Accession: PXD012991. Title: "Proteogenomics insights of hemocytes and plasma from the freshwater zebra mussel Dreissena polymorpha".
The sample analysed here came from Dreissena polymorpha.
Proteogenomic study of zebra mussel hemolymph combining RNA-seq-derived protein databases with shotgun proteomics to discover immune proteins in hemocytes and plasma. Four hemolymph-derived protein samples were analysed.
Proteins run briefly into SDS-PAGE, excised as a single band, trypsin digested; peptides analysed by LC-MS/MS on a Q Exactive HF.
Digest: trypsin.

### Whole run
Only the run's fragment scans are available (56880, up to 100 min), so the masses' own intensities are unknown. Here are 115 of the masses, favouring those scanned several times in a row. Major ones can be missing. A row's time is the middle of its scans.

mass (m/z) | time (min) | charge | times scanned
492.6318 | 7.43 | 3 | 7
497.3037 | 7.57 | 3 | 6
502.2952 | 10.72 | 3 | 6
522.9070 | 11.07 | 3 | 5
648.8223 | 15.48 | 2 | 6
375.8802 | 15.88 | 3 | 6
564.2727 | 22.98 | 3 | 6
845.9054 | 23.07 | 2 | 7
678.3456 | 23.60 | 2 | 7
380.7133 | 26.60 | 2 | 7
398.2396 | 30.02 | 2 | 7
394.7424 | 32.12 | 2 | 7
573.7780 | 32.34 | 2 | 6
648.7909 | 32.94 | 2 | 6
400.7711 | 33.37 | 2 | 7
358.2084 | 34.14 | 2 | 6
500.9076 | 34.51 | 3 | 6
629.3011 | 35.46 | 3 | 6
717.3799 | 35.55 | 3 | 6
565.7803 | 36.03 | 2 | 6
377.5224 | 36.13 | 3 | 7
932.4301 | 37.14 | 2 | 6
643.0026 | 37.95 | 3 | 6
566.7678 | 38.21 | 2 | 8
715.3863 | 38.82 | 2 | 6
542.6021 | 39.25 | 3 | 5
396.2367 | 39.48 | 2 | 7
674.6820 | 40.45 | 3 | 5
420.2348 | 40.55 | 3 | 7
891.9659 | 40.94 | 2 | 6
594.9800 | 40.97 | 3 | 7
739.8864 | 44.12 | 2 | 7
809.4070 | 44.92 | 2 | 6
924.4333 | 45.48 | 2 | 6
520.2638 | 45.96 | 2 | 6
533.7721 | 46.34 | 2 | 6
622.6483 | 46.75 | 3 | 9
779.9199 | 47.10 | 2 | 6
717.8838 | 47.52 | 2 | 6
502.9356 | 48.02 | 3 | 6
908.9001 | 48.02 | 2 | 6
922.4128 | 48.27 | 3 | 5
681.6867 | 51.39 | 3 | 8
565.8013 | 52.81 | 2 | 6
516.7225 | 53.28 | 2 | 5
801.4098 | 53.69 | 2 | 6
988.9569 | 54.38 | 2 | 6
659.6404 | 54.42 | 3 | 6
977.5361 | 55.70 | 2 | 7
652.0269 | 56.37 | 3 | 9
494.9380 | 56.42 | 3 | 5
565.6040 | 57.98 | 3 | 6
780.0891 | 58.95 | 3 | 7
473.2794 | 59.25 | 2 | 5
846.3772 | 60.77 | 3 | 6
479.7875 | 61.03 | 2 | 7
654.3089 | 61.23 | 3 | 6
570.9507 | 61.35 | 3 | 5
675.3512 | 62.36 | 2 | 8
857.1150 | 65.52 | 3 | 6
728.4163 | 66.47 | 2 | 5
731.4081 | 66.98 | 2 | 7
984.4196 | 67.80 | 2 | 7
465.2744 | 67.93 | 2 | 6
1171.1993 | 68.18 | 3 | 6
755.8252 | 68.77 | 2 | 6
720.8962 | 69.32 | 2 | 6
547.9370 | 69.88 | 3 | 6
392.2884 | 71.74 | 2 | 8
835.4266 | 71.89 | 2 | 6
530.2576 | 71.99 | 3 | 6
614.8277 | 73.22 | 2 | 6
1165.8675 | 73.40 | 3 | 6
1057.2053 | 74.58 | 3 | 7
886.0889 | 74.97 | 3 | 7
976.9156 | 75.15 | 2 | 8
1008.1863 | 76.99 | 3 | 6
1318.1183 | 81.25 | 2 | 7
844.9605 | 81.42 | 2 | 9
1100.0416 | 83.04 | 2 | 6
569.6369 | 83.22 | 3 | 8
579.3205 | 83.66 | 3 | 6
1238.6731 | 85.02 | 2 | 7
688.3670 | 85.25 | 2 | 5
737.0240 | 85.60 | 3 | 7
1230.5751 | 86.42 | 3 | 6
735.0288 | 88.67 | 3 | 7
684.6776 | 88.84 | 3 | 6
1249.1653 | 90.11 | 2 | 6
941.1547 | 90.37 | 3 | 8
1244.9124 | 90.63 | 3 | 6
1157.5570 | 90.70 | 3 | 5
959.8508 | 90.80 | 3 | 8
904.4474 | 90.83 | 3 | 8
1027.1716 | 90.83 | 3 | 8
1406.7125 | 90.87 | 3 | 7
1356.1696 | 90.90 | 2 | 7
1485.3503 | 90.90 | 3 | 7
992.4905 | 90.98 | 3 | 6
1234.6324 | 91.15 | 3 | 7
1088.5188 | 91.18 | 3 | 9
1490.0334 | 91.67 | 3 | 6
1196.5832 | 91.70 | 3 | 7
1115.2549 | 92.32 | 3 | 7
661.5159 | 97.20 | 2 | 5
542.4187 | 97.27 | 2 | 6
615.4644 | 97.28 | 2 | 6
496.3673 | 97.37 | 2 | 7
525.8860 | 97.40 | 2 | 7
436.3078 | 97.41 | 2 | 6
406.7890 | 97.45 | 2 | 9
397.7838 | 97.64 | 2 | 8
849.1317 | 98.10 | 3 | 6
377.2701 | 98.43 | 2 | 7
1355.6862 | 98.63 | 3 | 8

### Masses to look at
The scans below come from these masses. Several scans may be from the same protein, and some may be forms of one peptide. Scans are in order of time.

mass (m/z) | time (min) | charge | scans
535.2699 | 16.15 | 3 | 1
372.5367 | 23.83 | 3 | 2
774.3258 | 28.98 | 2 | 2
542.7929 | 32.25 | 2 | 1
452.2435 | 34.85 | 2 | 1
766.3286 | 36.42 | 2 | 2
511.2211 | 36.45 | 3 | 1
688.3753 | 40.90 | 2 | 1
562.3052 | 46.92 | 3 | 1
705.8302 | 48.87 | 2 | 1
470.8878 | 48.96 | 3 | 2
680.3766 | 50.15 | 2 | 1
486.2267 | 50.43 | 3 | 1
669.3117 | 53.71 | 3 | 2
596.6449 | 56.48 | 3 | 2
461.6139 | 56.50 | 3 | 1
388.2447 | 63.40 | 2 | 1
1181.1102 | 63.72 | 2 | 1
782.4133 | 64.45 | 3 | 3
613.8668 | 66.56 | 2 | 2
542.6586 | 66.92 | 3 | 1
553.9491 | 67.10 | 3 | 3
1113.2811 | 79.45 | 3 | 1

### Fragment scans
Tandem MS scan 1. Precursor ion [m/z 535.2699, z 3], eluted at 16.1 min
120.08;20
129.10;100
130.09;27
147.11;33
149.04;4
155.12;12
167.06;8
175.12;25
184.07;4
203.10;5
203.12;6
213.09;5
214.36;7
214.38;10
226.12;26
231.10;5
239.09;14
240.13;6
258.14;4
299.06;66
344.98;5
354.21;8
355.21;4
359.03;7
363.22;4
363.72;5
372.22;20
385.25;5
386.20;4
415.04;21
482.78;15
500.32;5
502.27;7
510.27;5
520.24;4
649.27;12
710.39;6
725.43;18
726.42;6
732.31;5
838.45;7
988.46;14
Fragment assignments: 147.11: y1 +K, 372.22: y3 +PQ, 500.32: y4 +K, 725.43: y6 +PQ, 363.22: y6++, 520.24: b4, 129.10: y1-H2O, 130.09: y1-NH3, 258.14: y2-NH3, 354.21: y3-H2O, 732.31: b6-H2O, 120.08: imm F
Match: KFEDETEPQKPQK - near certain

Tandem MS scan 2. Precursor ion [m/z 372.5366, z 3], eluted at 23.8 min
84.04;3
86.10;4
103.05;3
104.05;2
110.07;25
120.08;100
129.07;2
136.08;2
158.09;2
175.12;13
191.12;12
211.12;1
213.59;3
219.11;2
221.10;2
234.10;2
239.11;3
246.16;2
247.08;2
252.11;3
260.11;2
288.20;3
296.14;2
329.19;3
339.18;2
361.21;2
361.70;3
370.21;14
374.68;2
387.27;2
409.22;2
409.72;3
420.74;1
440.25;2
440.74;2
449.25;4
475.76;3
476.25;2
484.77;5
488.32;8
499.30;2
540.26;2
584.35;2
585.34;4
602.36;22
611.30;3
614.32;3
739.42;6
Fragment assignments: 175.12: y1 +R, 288.20: y2 +I, 387.27: y3 +V, 488.32: y4 +T, 602.36: y5 +N, 739.42: y6 +H, 370.21: y6++, 420.74: y7++ +T, 449.25: y8++ +G, 484.77: y9++ +A, 219.11: b2 +FA, 158.09: y1-NH3, 584.35: y5-H2O, 585.34: y5-NH3, 361.21: y6-H2O++, 361.70: y6-NH3++, 440.25: y8-H2O++, 440.74: y8-NH3++, 475.76: y9-H2O++, 476.25: y9-NH3++, 191.12: a2, 129.07: int(AG), 211.12: int(TH-CO), 221.10: int(TH-H2O), 239.11: int(TH), 252.11: int(HN), 296.14: int(GTH), 86.10: imm L/I, 110.07: imm H, 120.08: imm F
Match: FAGTHNTVIR - near certain

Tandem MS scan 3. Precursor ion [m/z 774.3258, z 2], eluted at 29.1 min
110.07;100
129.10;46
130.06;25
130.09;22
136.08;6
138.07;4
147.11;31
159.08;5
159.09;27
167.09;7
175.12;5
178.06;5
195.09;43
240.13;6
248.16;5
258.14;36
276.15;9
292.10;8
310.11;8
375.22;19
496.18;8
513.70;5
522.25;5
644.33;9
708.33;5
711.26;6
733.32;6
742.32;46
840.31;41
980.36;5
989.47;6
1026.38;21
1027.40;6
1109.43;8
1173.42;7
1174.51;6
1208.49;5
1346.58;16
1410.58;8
Fragment assignments: 147.11: y1 +K, 276.15: y2 +E, 375.22: y3 +V, 522.25: y4 +M[+15.9949], 708.33: y5 +W, 1410.58: y12, 195.09: b2 +HG, 310.11: b3 +D, 496.18: b5 +GE, 711.26: b7 +NT, 840.31: b8 +E, 1026.38: b9 +W, 513.70: b9++, 1173.42: b10 +M[+15.9949], 129.10: y1-H2O, 130.09: y1-NH3, 258.14: y2-H2O, 644.33: y5-CH4SO, 1346.58: y12-CH4SO, 292.10: b3-H2O, 1208.49: b11-CH4SO, 167.09: a2, 742.32: prec-CH4SO++, 110.07: imm H, 159.09: imm W
Match: HGDGENTEWM[+15.9949]VEK - near certain

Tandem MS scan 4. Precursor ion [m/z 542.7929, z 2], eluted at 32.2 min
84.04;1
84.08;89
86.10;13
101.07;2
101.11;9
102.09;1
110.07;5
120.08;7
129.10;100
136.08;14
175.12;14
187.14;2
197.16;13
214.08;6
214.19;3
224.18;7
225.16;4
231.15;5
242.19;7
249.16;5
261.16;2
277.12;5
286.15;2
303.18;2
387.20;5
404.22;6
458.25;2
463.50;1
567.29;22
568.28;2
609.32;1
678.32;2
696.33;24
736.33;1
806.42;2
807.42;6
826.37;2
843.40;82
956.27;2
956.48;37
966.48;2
Fragment assignments: 175.12: y1 +R, 303.18: y2 +Q, 404.22: y3 +T, 567.29: y4 +Y, 696.33: y5 +E, 843.40: y6 +F, 956.48: y7 +L, 242.19: b2 +KL, 286.15: y2-NH3, 387.20: y3-NH3, 678.32: y5-H2O, 826.37: y6-NH3, 224.18: b2-H2O, 225.16: b2-NH3, 101.11: a1, 214.19: a2, 261.16: int(LF), 277.12: int(FE), 84.04: imm E-H2O, 84.08: imm K-NH3, 86.10: imm L/I, 101.07: imm Q, 120.08: imm F, 136.08: imm Y
Match: KLFEYTQR - near certain

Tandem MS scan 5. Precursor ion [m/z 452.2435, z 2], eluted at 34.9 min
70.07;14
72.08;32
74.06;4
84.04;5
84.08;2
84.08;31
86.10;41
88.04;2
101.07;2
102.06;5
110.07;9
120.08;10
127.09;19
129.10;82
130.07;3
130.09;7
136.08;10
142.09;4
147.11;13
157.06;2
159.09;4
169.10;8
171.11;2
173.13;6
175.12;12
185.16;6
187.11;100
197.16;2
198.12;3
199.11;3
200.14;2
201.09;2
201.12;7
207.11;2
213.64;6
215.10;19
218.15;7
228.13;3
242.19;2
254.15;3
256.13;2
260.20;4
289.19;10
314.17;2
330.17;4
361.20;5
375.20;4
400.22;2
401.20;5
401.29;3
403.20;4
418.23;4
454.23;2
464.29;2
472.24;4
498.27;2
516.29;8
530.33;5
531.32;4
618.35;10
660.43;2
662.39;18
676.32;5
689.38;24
Fragment assignments: 147.11: y1 +K, 218.15: y2 +A, 289.19: y3 +A, 418.23: y4 +E, 531.32: y5 +L, 618.35: y6 +S, 689.38: y7 +A, 215.10: b2 +DV, 129.10: y1-H2O, 130.09: y1-NH3, 200.14: y2-H2O, 201.12: y2-NH3, 400.22: y4-H2O, 401.20: y4-NH3, 88.04: a1, 187.11: a2, 171.11: int(VA), 201.09: int(EA), 314.17: int(LEA), 330.17: int(SLE), 72.08: imm V, 84.04: imm E-H2O, 84.08: imm K-NH3, 86.10: imm L/I, 102.06: imm E
Match: DVASLEAAK - near certain

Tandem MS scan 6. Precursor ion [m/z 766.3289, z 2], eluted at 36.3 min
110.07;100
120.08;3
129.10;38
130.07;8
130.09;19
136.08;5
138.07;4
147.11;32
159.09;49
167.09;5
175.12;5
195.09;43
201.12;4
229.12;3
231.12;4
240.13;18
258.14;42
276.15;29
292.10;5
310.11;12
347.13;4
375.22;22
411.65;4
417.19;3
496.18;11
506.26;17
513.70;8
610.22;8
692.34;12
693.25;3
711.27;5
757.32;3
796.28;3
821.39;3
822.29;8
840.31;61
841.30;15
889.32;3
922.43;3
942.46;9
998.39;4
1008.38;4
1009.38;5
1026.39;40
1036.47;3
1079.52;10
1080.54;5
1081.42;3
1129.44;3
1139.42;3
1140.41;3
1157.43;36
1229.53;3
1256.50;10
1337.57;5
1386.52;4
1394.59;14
Relative to scan 3, this peptide measures about 15.99 Da lighter. Recurring here: that scan's b5, b7, b8, b9, b9++, y1, y2 and y3. Moved by the same mass: that scan's b10 to 1157.43, y4 to 506.26, y5 to 692.34, y12 to 1394.59.
Fragment assignments: 147.11: y1 +K, 276.15: y2 +E, 375.22: y3 +V, 506.26: y4 +M, 692.34: y5 +W, 821.39: y6 +E, 922.43: y7 +T, 1036.47: y8 +N, 1337.57: y11 +DGE, 1394.59: y12 +G, 195.09: b2 +HG, 310.11: b3 +D, 496.18: b5 +GE, 610.22: b6 +N, 711.27: b7 +T, 840.31: b8 +E, 1026.39: b9 +W, 513.70: b9++, 1157.43: b10 +M, 1256.50: b11 +V, 129.10: y1-H2O, 130.09: y1-NH3, 258.14: y2-H2O, 292.10: b3-H2O, 347.13: b7-H2O++, 822.29: b8-H2O, 411.65: b8-H2O++, 1008.38: b9-H2O, 1009.38: b9-NH3, 1139.42: b10-H2O, 1140.41: b10-NH3, 167.09: a2, 998.39: a9, 1129.44: a10, 757.32: prec-H2O++, 201.12: int(VE-CO), 229.12: int(VE), 231.12: int(MV), 110.07: imm H, 159.09: imm W
Match: HGDGENTEWMVEK - near certain

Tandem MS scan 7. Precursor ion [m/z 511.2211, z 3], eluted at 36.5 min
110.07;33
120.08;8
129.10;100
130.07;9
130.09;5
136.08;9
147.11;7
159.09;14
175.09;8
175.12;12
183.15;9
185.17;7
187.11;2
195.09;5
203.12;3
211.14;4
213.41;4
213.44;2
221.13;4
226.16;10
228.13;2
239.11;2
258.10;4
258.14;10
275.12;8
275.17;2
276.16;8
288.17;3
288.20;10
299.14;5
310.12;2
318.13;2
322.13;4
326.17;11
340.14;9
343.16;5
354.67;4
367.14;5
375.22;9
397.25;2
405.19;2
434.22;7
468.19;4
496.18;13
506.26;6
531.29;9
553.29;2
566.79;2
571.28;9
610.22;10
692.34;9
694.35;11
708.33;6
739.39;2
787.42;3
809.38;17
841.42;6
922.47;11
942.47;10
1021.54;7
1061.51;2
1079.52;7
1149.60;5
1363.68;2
The same neutral mass as scan 6, at another charge and at about the same time. Recurring here: that scan's b2, b3, b5, b6, y1, y2, y3 and y4.
Fragment assignments: 147.11: y1 +K, 276.16: y2 +E, 375.22: y3 +V, 506.26: y4 +M, 195.09: b2 +HG, 310.12: b3 +D, 367.14: b4 +G, 496.18: b5 +E, 610.22: b6 +N, 129.10: y1-H2O, 130.09: y1-NH3, 258.14: y2-H2O, 468.19: a5, 110.07: imm H, 159.09: imm W
Match: HGDGENTEWMVEK - near certain

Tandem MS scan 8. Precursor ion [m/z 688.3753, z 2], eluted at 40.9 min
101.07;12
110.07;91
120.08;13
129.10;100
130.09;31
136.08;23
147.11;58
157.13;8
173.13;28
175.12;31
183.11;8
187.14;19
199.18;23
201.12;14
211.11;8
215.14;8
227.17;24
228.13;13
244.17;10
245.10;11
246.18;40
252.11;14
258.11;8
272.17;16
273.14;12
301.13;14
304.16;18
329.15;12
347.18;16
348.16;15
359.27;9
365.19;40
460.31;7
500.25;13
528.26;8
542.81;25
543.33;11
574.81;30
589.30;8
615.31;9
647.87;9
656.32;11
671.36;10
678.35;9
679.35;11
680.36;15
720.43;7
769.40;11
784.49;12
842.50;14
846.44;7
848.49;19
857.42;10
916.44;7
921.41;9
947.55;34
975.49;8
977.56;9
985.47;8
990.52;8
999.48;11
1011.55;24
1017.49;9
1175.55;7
Fragment assignments: 147.11: y1 +K, 720.43: y6, 848.49: y7 +Q, 1011.55: y8 +Y, 574.81: y9++ +H, 228.13: b2 +LN, 365.19: b3 +H, 528.26: b4 +Y, 129.10: y1-H2O, 130.09: y1-NH3, 784.49: y7-CH4SO, 947.55: y8-CH4SO, 542.81: y9-CH4SO++, 211.11: b2-NH3, 347.18: b3-H2O, 348.16: b3-NH3, 101.07: imm Q, 110.07: imm H, 136.08: imm Y
Match: LNHYQVM[+15.9949]TILK - near certain

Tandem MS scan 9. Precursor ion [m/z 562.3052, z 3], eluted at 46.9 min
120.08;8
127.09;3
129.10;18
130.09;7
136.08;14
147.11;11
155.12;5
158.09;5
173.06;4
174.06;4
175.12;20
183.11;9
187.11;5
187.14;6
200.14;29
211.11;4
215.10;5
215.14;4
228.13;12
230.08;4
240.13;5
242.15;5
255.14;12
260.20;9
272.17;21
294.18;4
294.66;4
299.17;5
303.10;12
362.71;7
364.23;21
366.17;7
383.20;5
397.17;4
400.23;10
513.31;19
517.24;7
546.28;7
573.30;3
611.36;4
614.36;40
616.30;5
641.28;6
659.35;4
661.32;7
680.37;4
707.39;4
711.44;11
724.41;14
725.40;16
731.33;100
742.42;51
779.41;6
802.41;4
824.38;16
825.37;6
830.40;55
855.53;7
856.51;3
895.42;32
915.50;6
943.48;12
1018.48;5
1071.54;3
Fragment assignments: 175.12: y1 +R, 272.17: y2 +P, 400.23: y3 +Q, 513.31: y4 +I, 614.36: y5 +T, 742.42: y6 +Q, 517.24: b5, 731.33: b7 +VD, 366.17: b7++, 830.40: b8 +V, 943.48: b9 +I, 1071.54: b10 +Q, 158.09: y1-NH3, 255.14: y2-NH3, 383.20: y3-NH3, 299.17: y5-NH3++, 724.41: y6-H2O, 725.40: y6-NH3, 362.71: y6-H2O++, 802.41: a8, 187.11: int(VD-CO), 187.14: int(TI-CO), 215.10: int(VD), 215.14: int(TI), 242.15: int(IQ)
Match: GSRSEVDVIQTIQPR - near certain

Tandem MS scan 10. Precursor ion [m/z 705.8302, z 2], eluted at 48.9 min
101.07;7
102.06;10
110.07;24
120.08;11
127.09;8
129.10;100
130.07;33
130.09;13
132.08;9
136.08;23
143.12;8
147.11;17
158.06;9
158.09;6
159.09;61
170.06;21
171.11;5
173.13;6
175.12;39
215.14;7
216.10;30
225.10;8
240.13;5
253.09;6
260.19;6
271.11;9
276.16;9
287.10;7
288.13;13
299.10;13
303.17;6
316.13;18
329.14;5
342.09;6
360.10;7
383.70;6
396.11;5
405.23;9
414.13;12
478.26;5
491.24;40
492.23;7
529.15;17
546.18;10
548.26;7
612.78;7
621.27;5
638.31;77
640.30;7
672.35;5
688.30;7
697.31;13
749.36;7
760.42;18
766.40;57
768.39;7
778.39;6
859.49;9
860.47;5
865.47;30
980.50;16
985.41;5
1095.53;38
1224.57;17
Fragment assignments: 175.12: y1 +R, 303.17: y2 +Q, 491.24: y4 +GM, 638.31: y5 +F, 766.40: y6 +K, 383.70: y6++, 865.47: y7 +V, 980.50: y8 +D, 1095.53: y9 +D, 548.26: y9++, 1224.57: y10 +E, 612.78: y10++, 316.13: b2 +WE, 546.18: b4 +DD, 158.09: y1-NH3, 621.27: y5-NH3, 288.13: a2, 697.31: prec-NH3++, 101.07: imm Q, 102.06: imm E, 120.08: imm F, 159.09: imm W
Match: WEDDVKFGMQR - near certain

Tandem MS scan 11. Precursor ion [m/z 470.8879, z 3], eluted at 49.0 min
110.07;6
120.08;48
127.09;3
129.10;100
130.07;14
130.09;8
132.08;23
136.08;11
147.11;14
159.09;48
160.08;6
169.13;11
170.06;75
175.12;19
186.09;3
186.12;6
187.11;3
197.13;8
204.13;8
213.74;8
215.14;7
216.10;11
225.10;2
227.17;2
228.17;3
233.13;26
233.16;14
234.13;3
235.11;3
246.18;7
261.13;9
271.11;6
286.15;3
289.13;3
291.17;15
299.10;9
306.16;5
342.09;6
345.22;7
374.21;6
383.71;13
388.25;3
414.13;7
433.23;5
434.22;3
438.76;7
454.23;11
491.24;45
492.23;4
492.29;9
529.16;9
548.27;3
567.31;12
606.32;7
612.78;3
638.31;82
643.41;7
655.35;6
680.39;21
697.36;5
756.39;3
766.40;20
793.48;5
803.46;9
The same neutral mass as scan 10, at another charge and at about the same time. Shared peaks include scan 10's y1, y4, y5, y6, y6++, y9++ and y10++.
Fragment assignments: 175.12: y1 +R, 434.22: y3 +MQ, 491.24: y4 +G, 638.31: y5 +F, 766.40: y6 +K, 383.71: y6++, 433.23: y7++ +V, 548.27: y9++ +DD, 612.78: y10++ +E, 286.15: y2-NH3, 120.08: imm F, 159.09: imm W
Match: WEDDVKFGMQR - near certain

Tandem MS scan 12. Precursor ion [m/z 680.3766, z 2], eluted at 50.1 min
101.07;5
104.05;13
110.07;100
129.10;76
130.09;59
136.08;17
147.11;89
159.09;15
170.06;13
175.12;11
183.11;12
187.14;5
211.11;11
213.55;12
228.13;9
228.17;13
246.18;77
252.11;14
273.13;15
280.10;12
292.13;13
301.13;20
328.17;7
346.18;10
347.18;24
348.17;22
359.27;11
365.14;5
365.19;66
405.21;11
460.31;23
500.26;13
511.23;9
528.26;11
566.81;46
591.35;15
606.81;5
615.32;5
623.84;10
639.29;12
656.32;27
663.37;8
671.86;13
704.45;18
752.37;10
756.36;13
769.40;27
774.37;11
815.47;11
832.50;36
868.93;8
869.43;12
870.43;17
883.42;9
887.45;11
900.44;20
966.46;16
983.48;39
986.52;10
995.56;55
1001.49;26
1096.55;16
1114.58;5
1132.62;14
Compared with scan 8, the neutral mass is about 16.00 Da lighter. Shared peaks include scan 8's b2, b3, b4 and y1. Moved by the same mass, divided by the ion's charge: scan 8's y7 to 832.50, y8 to 995.56, y9++ to 566.81.
Fragment assignments: 147.11: y1 +K, 832.50: y7, 995.56: y8 +Y, 1132.62: y9 +H, 566.81: y9++, 623.84: y10++ +N, 228.13: b2 +LN, 365.19: b3 +H, 528.26: b4 +Y, 656.32: b5 +Q, 129.10: y1-H2O, 130.09: y1-NH3, 815.47: y7-NH3, 615.32: y10-NH3++, 211.11: b2-NH3, 347.18: b3-H2O, 348.17: b3-NH3, 511.23: b4-NH3, 639.29: b5-NH3, 500.26: a4, 671.86: prec-NH3++, 252.11: int(NH), 273.13: int(HY-CO), 292.13: int(YQ), 301.13: int(HY), 328.17: int(MTI-H2O), 346.18: int(MTI), 101.07: imm Q, 104.05: imm M, 110.07: imm H, 136.08: imm Y
Match: LNHYQVMTILK - near certain

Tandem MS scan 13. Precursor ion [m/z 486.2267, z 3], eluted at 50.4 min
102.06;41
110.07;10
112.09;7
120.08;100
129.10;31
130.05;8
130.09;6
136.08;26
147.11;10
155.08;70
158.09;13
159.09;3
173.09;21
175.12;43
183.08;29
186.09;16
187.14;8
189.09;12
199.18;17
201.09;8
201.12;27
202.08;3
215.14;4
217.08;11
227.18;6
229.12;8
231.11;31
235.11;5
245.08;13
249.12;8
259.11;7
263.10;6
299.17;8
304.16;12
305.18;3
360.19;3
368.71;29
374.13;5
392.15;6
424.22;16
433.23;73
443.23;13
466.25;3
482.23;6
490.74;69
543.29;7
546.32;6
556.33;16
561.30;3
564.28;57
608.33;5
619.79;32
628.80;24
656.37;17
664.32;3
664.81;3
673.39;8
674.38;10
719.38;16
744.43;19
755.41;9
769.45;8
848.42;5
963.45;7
Fragment assignments: 175.12: y1 +R, 304.16: y2 +E, 368.71: y5++ +YLR, 433.23: y6++ +E, 490.74: y7++ +D, 564.28: y8++ +F, 628.80: y9++ +E, 664.32: y10++ +A, 201.09: b2 +EA, 158.09: y1-NH3, 443.23: y3-NH3, 719.38: y5-NH3, 360.19: y5-NH3++, 848.42: y6-NH3, 424.22: y6-H2O++, 963.45: y7-NH3, 482.23: y7-NH3++, 619.79: y9-H2O++, 183.08: b2-H2O, 102.06: a1, 173.09: a2, 217.08: int(DE-CO), 235.11: int(FD-CO), 245.08: int(DE), 263.10: int(FD), 392.15: int(EFD), 112.09: imm R-NH3, 120.08: imm F, 136.08: imm Y
Match: EAEFDEYLRER - near certain

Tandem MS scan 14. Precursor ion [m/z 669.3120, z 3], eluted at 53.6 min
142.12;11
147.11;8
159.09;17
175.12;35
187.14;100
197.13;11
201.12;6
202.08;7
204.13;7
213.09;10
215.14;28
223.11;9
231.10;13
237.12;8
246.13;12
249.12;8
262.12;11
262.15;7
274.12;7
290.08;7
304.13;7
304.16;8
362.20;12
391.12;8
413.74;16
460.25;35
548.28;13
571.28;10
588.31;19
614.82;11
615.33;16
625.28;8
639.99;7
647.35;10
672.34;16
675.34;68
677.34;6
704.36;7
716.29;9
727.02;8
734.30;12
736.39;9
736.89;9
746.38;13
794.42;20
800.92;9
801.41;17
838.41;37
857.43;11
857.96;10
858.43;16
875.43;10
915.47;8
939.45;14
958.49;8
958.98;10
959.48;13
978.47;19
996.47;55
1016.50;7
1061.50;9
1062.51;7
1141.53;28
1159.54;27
Fragment assignments: 175.12: y1 +R, 304.16: y2 +E, 460.25: y4 +GV, 588.31: y5 +Q, 675.34: y6 +S, 838.41: y7 +Y, 939.45: y8 +T, 996.47: y9 +G, 1159.54: y10 +Y, 215.14: b2 +IT, 734.30: b6, 571.28: y5-NH3, 978.47: y9-H2O, 1141.53: y10-H2O, 197.13: b2-H2O, 716.29: b6-H2O, 187.14: a2, 213.09: int(TE-H2O), 231.10: int(TE), 246.13: int(C[+57.0215]I-CO), 274.12: int(C[+57.0215]I), 290.08: int(EC[+57.0215])
Match: ITETEC[+57.0215]IYGTYSQGVER - near certain

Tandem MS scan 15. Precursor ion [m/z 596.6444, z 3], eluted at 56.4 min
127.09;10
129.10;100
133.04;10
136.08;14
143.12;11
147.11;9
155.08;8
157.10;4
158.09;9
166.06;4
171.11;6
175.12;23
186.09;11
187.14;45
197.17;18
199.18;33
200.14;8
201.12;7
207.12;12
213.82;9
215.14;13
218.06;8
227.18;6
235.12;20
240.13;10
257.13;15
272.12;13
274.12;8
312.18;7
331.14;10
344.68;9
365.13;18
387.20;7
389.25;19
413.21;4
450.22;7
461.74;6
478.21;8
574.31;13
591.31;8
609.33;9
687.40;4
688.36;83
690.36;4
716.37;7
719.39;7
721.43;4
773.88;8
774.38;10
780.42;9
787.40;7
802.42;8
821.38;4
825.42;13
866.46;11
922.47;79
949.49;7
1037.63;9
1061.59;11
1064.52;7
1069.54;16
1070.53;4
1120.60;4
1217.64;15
Fragment assignments: 175.12: y1 +R, 591.31: y5, 688.36: y6 +P, 344.68: y6++, 825.42: y7 +H, 413.21: y7++, 922.47: y8 +P, 461.74: y8++, 1069.54: y9 +F, 773.88: y13++, 389.25: b3 +KIF, 719.39: b6 +GC[+57.0215]L, 866.46: b7 +F, 158.09: y1-NH3, 331.14: int(GC[+57.0215]L), 365.13: int(FGC[+57.0215]), 478.21: int(IFGC[+57.0215]), 133.04: imm C(cam), 774.38: y13++ isotope
Match: KIFGC[+57.0215]LFPHPSDITR - near certain

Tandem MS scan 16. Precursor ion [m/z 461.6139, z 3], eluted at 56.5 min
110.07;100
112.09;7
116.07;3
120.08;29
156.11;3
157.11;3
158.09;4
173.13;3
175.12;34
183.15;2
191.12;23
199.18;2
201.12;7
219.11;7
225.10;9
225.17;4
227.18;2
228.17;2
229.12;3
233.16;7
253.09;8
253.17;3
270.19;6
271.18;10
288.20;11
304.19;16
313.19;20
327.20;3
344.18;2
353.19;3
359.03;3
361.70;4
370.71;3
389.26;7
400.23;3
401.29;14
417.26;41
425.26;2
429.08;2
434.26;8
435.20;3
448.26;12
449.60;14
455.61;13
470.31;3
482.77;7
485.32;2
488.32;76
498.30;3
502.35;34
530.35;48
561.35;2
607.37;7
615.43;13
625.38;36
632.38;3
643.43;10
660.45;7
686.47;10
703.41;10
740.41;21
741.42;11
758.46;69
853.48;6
Fragment assignments: 175.12: y1 +R, 288.20: y2 +L, 401.29: y3 +I, 488.32: y4 +S, 625.38: y5 +H, 313.19: y5++, 740.41: y6 +D, 370.71: y6++, 853.48: y7 +I, 270.19: b2 +RL, 417.26: b3 +F, 530.35: b4 +I, 643.43: b5 +I, 758.46: b6 +D, 448.26: b7++ +H, 157.11: y1-H2O, 158.09: y1-NH3, 271.18: y2-NH3, 470.31: y4-H2O, 607.37: y5-H2O, 304.19: y5-H2O++, 361.70: y6-H2O++, 253.17: b2-NH3, 400.23: b3-NH3, 482.77: b8-H2O++, 389.26: a3, 502.35: a4, 615.43: a5, 455.61: prec-H2O+++, 173.13: int(SI-CO), 199.18: int(II-CO), 201.12: int(SI), 225.10: int(HS), 227.18: int(II), 229.12: int(ID), 253.09: int(DH), 110.07: imm H, 112.09: imm R-NH3, 120.08: imm F
Match: RLFIIDHSILR - near certain

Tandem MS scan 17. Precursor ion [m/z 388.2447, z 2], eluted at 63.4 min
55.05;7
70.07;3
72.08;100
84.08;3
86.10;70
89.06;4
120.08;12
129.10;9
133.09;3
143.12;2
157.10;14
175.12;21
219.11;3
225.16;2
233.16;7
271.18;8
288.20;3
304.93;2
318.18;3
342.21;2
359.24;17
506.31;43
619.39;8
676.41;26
Fragment assignments: 175.12: y1 +R, 288.20: y2 +L, 359.24: y3 +A, 506.31: y4 +F, 619.39: y5 +L, 676.41: y6 +G, 157.10: b2 +VG, 271.18: y2-NH3, 342.21: y3-NH3, 129.10: a2, 219.11: int(FA), 318.18: int(GLF), 72.08: imm V, 86.10: imm L/I, 120.08: imm F
Match: VGLFALR - near certain

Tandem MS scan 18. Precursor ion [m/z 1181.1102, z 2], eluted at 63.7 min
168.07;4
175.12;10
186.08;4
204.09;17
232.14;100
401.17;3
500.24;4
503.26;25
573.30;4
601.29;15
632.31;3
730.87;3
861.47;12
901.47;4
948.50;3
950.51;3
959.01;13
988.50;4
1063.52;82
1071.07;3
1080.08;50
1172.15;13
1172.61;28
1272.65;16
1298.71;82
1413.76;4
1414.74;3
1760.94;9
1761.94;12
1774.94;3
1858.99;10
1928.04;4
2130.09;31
Fragment assignments: no assignments
Match: none found

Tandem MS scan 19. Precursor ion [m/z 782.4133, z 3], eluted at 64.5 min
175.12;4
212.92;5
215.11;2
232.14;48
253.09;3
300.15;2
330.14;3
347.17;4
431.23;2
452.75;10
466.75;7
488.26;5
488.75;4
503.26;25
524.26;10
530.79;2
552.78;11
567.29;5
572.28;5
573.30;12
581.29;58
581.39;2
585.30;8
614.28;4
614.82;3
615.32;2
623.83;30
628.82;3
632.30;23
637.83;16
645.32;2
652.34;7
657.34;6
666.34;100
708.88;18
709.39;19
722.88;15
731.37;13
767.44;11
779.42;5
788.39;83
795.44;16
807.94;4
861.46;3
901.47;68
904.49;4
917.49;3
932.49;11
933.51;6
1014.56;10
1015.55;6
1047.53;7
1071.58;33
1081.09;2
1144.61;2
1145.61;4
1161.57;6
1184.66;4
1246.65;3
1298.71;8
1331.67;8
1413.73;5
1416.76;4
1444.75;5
Fragment assignments: 175.12: y1 +R, 232.14: y2 +G, 347.17: y3 +D, 503.26: y5 +GV, 632.30: y6 +E, 731.37: y7 +V, 788.39: y8 +G, 901.47: y9 +L, 1014.56: y10 +I, 1071.58: y11 +G, 1184.66: y12 +L, 1298.71: y14 +GG, 1413.73: y15 +D, 300.15: b3 +ADL, 585.30: b5 +ER, 795.44: b7 +PI, 932.49: b8 +H, 466.75: b8++, 1047.53: b9 +D, 524.26: b9++, 552.78: b10++ +G, 1161.57: b11 +G, 581.29: b11++, 637.83: b12++ +L, 1331.67: b13 +G, 666.34: b13++, 1444.75: b14 +I, 722.88: b14++, 779.42: b15++ +L, 807.94: b16++ +G, 215.11: y2-NH3, 330.14: y3-NH3, 614.28: y6-H2O, 567.29: b5-H2O, 572.28: b11-H2O++, 628.82: b12-H2O++, 657.34: b13-H2O++, 767.44: a7, 1416.76: a14, 253.09: int(HD)
Match: ADLERPIHDGGLGILGVEGVDGR - near certain

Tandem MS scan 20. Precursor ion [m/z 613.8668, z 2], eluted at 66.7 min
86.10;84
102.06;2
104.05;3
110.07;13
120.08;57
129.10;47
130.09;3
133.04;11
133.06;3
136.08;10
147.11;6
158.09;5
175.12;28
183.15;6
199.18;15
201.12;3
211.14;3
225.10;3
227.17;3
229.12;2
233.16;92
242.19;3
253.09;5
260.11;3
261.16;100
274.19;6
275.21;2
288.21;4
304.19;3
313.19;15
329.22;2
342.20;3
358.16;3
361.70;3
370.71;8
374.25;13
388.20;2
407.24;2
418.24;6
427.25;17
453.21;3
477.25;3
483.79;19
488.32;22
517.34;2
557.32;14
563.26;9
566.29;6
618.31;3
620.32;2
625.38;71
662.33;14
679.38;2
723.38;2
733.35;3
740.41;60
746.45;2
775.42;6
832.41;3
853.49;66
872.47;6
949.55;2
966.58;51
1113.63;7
Compared with scan 16, the neutral mass is about 156.10 Da lighter. The peaks in common include scan 16's y1, y2, y4, y5, y5++, y6, y6++ and y7. Shifted by that mass: that scan's b3 to 261.16 (b2 here), b4 to 374.25 (b3 here).
Fragment assignments: 175.12: y1 +R, 288.21: y2 +L, 488.32: y4 +SI, 625.38: y5 +H, 313.19: y5++, 740.41: y6 +D, 370.71: y6++, 853.49: y7 +I, 427.25: y7++, 966.58: y8 +I, 483.79: y8++, 557.32: y9++ +F, 261.16: b2 +LF, 374.25: b3 +I, 158.09: y1-NH3, 304.19: y5-H2O++, 723.38: y6-NH3, 361.70: y6-H2O++, 418.24: y7-H2O++, 949.55: y8-NH3, 233.16: a2, 199.18: int(II-CO), 201.12: int(SI), 225.10: int(HS), 227.17: int(II), 229.12: int(ID), 253.09: int(DH), 342.20: int(IID), 453.21: int(IDHS), 86.10: imm L/I, 110.07: imm H, 120.08: imm F
Match: LFIIDHSILR - near certain

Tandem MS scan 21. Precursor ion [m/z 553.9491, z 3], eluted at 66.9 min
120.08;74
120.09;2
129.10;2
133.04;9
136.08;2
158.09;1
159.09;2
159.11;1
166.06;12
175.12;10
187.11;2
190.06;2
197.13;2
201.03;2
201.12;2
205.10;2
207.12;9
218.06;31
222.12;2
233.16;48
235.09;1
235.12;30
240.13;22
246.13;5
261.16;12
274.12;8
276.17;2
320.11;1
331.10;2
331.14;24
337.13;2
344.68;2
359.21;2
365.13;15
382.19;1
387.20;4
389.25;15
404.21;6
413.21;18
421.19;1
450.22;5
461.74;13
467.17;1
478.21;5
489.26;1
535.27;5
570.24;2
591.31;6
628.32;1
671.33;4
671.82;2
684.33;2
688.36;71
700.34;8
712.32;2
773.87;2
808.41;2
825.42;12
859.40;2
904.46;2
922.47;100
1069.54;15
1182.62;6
Relative to scan 15, the neutral mass is about 128.09 Da lighter. Shared peaks include scan 15's y5, y6, y6++, y7, y7++, y8, y8++ and y13++. Shifted by that mass: scan 15's b3 to 261.16 (b2 here).
Fragment assignments: 175.12: y1 +R, 276.17: y2 +T, 389.25: y3 +I, 591.31: y5 +SD, 688.36: y6 +P, 344.68: y6++, 825.42: y7 +H, 413.21: y7++, 922.47: y8 +P, 461.74: y8++, 1182.62: y10 +LF, 671.82: y11++ +C[+57.0215], 700.34: y12++ +G, 773.87: y13++ +F, 261.16: b2 +IF, 478.21: b4 +GC[+57.0215], 1069.54: b9, 535.27: b9++, 158.09: y1-NH3, 671.33: y6-NH3, 808.41: y7-NH3, 404.21: y7-H2O++, 904.46: y8-H2O, 233.16: a2, 450.22: a4, 190.06: int(GC[+57.0215]-CO), 205.10: int(FG), 207.12: int(PH-CO), 218.06: int(GC[+57.0215]), 235.12: int(PH), 246.13: int(C[+57.0215]L-CO), 274.12: int(C[+57.0215]L), 331.14: int(GC[+57.0215]L), 365.13: int(FGC[+57.0215]), 382.19: int(FPH), 421.19: int(C[+57.0215]LF), 120.08: imm F, 133.04: imm C(cam)
Match: IFGC[+57.0215]LFPHPSDITR - near certain

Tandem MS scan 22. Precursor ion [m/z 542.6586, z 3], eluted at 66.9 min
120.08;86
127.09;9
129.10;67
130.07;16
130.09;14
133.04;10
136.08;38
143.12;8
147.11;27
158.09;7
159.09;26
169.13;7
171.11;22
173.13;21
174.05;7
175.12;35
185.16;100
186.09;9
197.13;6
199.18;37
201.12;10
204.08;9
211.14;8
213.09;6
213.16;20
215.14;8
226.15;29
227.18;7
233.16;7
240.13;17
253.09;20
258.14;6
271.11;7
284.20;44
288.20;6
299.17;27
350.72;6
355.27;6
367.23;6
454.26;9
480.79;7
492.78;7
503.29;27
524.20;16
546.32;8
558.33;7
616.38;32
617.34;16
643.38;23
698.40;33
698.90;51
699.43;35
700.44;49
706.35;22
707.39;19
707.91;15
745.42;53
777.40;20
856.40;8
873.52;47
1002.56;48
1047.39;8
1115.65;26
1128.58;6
Fragment assignments: 175.12: y1 +R, 288.20: y2 +L, 503.29: y4 +NT, 616.38: y5 +I, 745.42: y6 +E, 873.52: y7 +K, 1002.56: y8 +E, 1115.65: y9 +L, 558.33: y9++, 643.38: y11++ +GL, 213.16: b2 +VI, 158.09: y1-NH3, 492.78: y8-H2O++, 698.40: y12-H2O++, 698.90: y12-NH3++, 185.16: a2, 284.20: int(GLL), 299.17: int(IQG)
Match: VIQGLLEKEINTLR - near certain

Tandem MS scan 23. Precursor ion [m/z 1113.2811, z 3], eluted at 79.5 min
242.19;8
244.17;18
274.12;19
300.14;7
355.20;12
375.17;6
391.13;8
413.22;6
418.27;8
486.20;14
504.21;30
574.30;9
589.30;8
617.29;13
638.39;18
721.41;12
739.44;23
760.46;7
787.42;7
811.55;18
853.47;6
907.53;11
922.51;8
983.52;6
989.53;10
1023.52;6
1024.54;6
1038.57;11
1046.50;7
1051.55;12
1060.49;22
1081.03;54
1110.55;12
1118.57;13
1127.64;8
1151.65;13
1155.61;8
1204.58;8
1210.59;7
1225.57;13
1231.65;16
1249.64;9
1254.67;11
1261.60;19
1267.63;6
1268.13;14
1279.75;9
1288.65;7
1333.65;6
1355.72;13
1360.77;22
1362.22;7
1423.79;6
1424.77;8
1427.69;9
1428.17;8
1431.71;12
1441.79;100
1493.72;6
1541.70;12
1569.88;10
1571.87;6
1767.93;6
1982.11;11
Fragment assignments: 418.27: y4, 274.12: b2 +LC[+57.0215], 375.17: b3 +T, 504.21: b4 +E, 617.29: b5 +I, 1254.67: b11, 1355.72: b12 +T, 1767.93: b16, 242.19: y2-H2O, 1424.77: y13-H2O, 983.52: y18-NH3++, 486.20: b4-H2O, 589.30: a5
Match: LC[+57.0215]TEIPEKLGLTPAMLKPLIENDTLESAIK - very likely

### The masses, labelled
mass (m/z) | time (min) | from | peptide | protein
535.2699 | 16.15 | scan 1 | KFEDETEPQKPQK | Histone-lysine N-methyltransferase NSD2 (A0A9D4EXW4)
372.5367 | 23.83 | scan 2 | FAGTHNTVIR | a variant or close relative of Lipoxygenase domain-containing protein (A0A9D4S276)
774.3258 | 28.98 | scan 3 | HGDGENTEWM[+15.9949]VEK | Lipoxygenase domain-containing protein (A0A9D4S276)
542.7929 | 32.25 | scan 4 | KLFEYTQR | Lipoxygenase domain-containing protein (A0A9D4S276)
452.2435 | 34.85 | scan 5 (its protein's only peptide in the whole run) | DVASLEAAK | Threonyl/alanyl tRNA synthetase SAD domain-containing protein (A0A9D3YHB1) (rests on one peptide)
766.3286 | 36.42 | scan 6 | HGDGENTEWMVEK | Lipoxygenase domain-containing protein (A0A9D4S276)
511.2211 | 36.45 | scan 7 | HGDGENTEWMVEK | Lipoxygenase domain-containing protein (A0A9D4S276)
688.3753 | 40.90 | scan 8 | LNHYQVM[+15.9949]TILK | a variant or close relative of Lipoxygenase domain-containing protein (A0A9D4S276)
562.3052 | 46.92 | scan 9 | GSRSEVDVIQTIQPR | a variant or close relative of Lipoxygenase domain-containing protein (A0A9D4S276)
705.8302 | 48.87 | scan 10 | WEDDVKFGMQR | Lipoxygenase domain-containing protein (A0A9D4S276)
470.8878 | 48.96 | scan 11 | WEDDVKFGMQR | Lipoxygenase domain-containing protein (A0A9D4S276)
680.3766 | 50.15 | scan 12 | LNHYQVMTILK | a variant or close relative of Lipoxygenase domain-containing protein (A0A9D4S276)
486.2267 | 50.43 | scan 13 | EAEFDEYLRER | FF domain-containing protein (A0A9D4J0F5)
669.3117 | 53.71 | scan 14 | ITETEC[+57.0215]IYGTYSQGVER | Lipoxygenase domain-containing protein (A0A9D4S276)
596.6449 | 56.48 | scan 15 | KIFGC[+57.0215]LFPHPSDITR | Lipoxygenase domain-containing protein (A0A9D4S276)
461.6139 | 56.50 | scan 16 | RLFIIDHSILR | Lipoxygenase domain-containing protein (A0A9D4S276)
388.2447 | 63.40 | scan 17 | VGLFALR | Histone-lysine N-methyltransferase NSD2 (A0A9D4EXW4)
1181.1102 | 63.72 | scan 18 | unknown | -
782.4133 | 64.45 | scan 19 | ADLERPIHDGGLGILGVEGVDGR | a variant or close relative of Lipoxygenase domain-containing protein (A0A9D4S276)
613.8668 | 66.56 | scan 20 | LFIIDHSILR | Lipoxygenase domain-containing protein (A0A9D4S276)
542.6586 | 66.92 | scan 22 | VIQGLLEKEINTLR | Signal recognition particle receptor subunit beta (A0A9D4H4N2)
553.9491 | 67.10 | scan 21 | IFGC[+57.0215]LFPHPSDITR | Lipoxygenase domain-containing protein (A0A9D4S276)
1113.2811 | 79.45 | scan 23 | LC[+57.0215]TEIPEKLGLTPAMLKPLIENDTLESAIK | a variant or close relative of Lipoxygenase domain-containing protein (A0A9D4S276)

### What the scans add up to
- Scans 1 and 17: 2 peptides of Histone-lysine N-methyltransferase NSD2 (DPMN_165592, A0A9D4EXW4). These scans cover residues 202-214 and 1240-1246 of its 1526 residues.
- Scans 2, 3, 4, 6, 7, 8, 9, 10, 11, 12, 14, 15, 16, 19, 20, 21 and 23: 13 peptides of Lipoxygenase domain-containing protein (DPMN_013206, A0A9D4S276) or of its close relatives.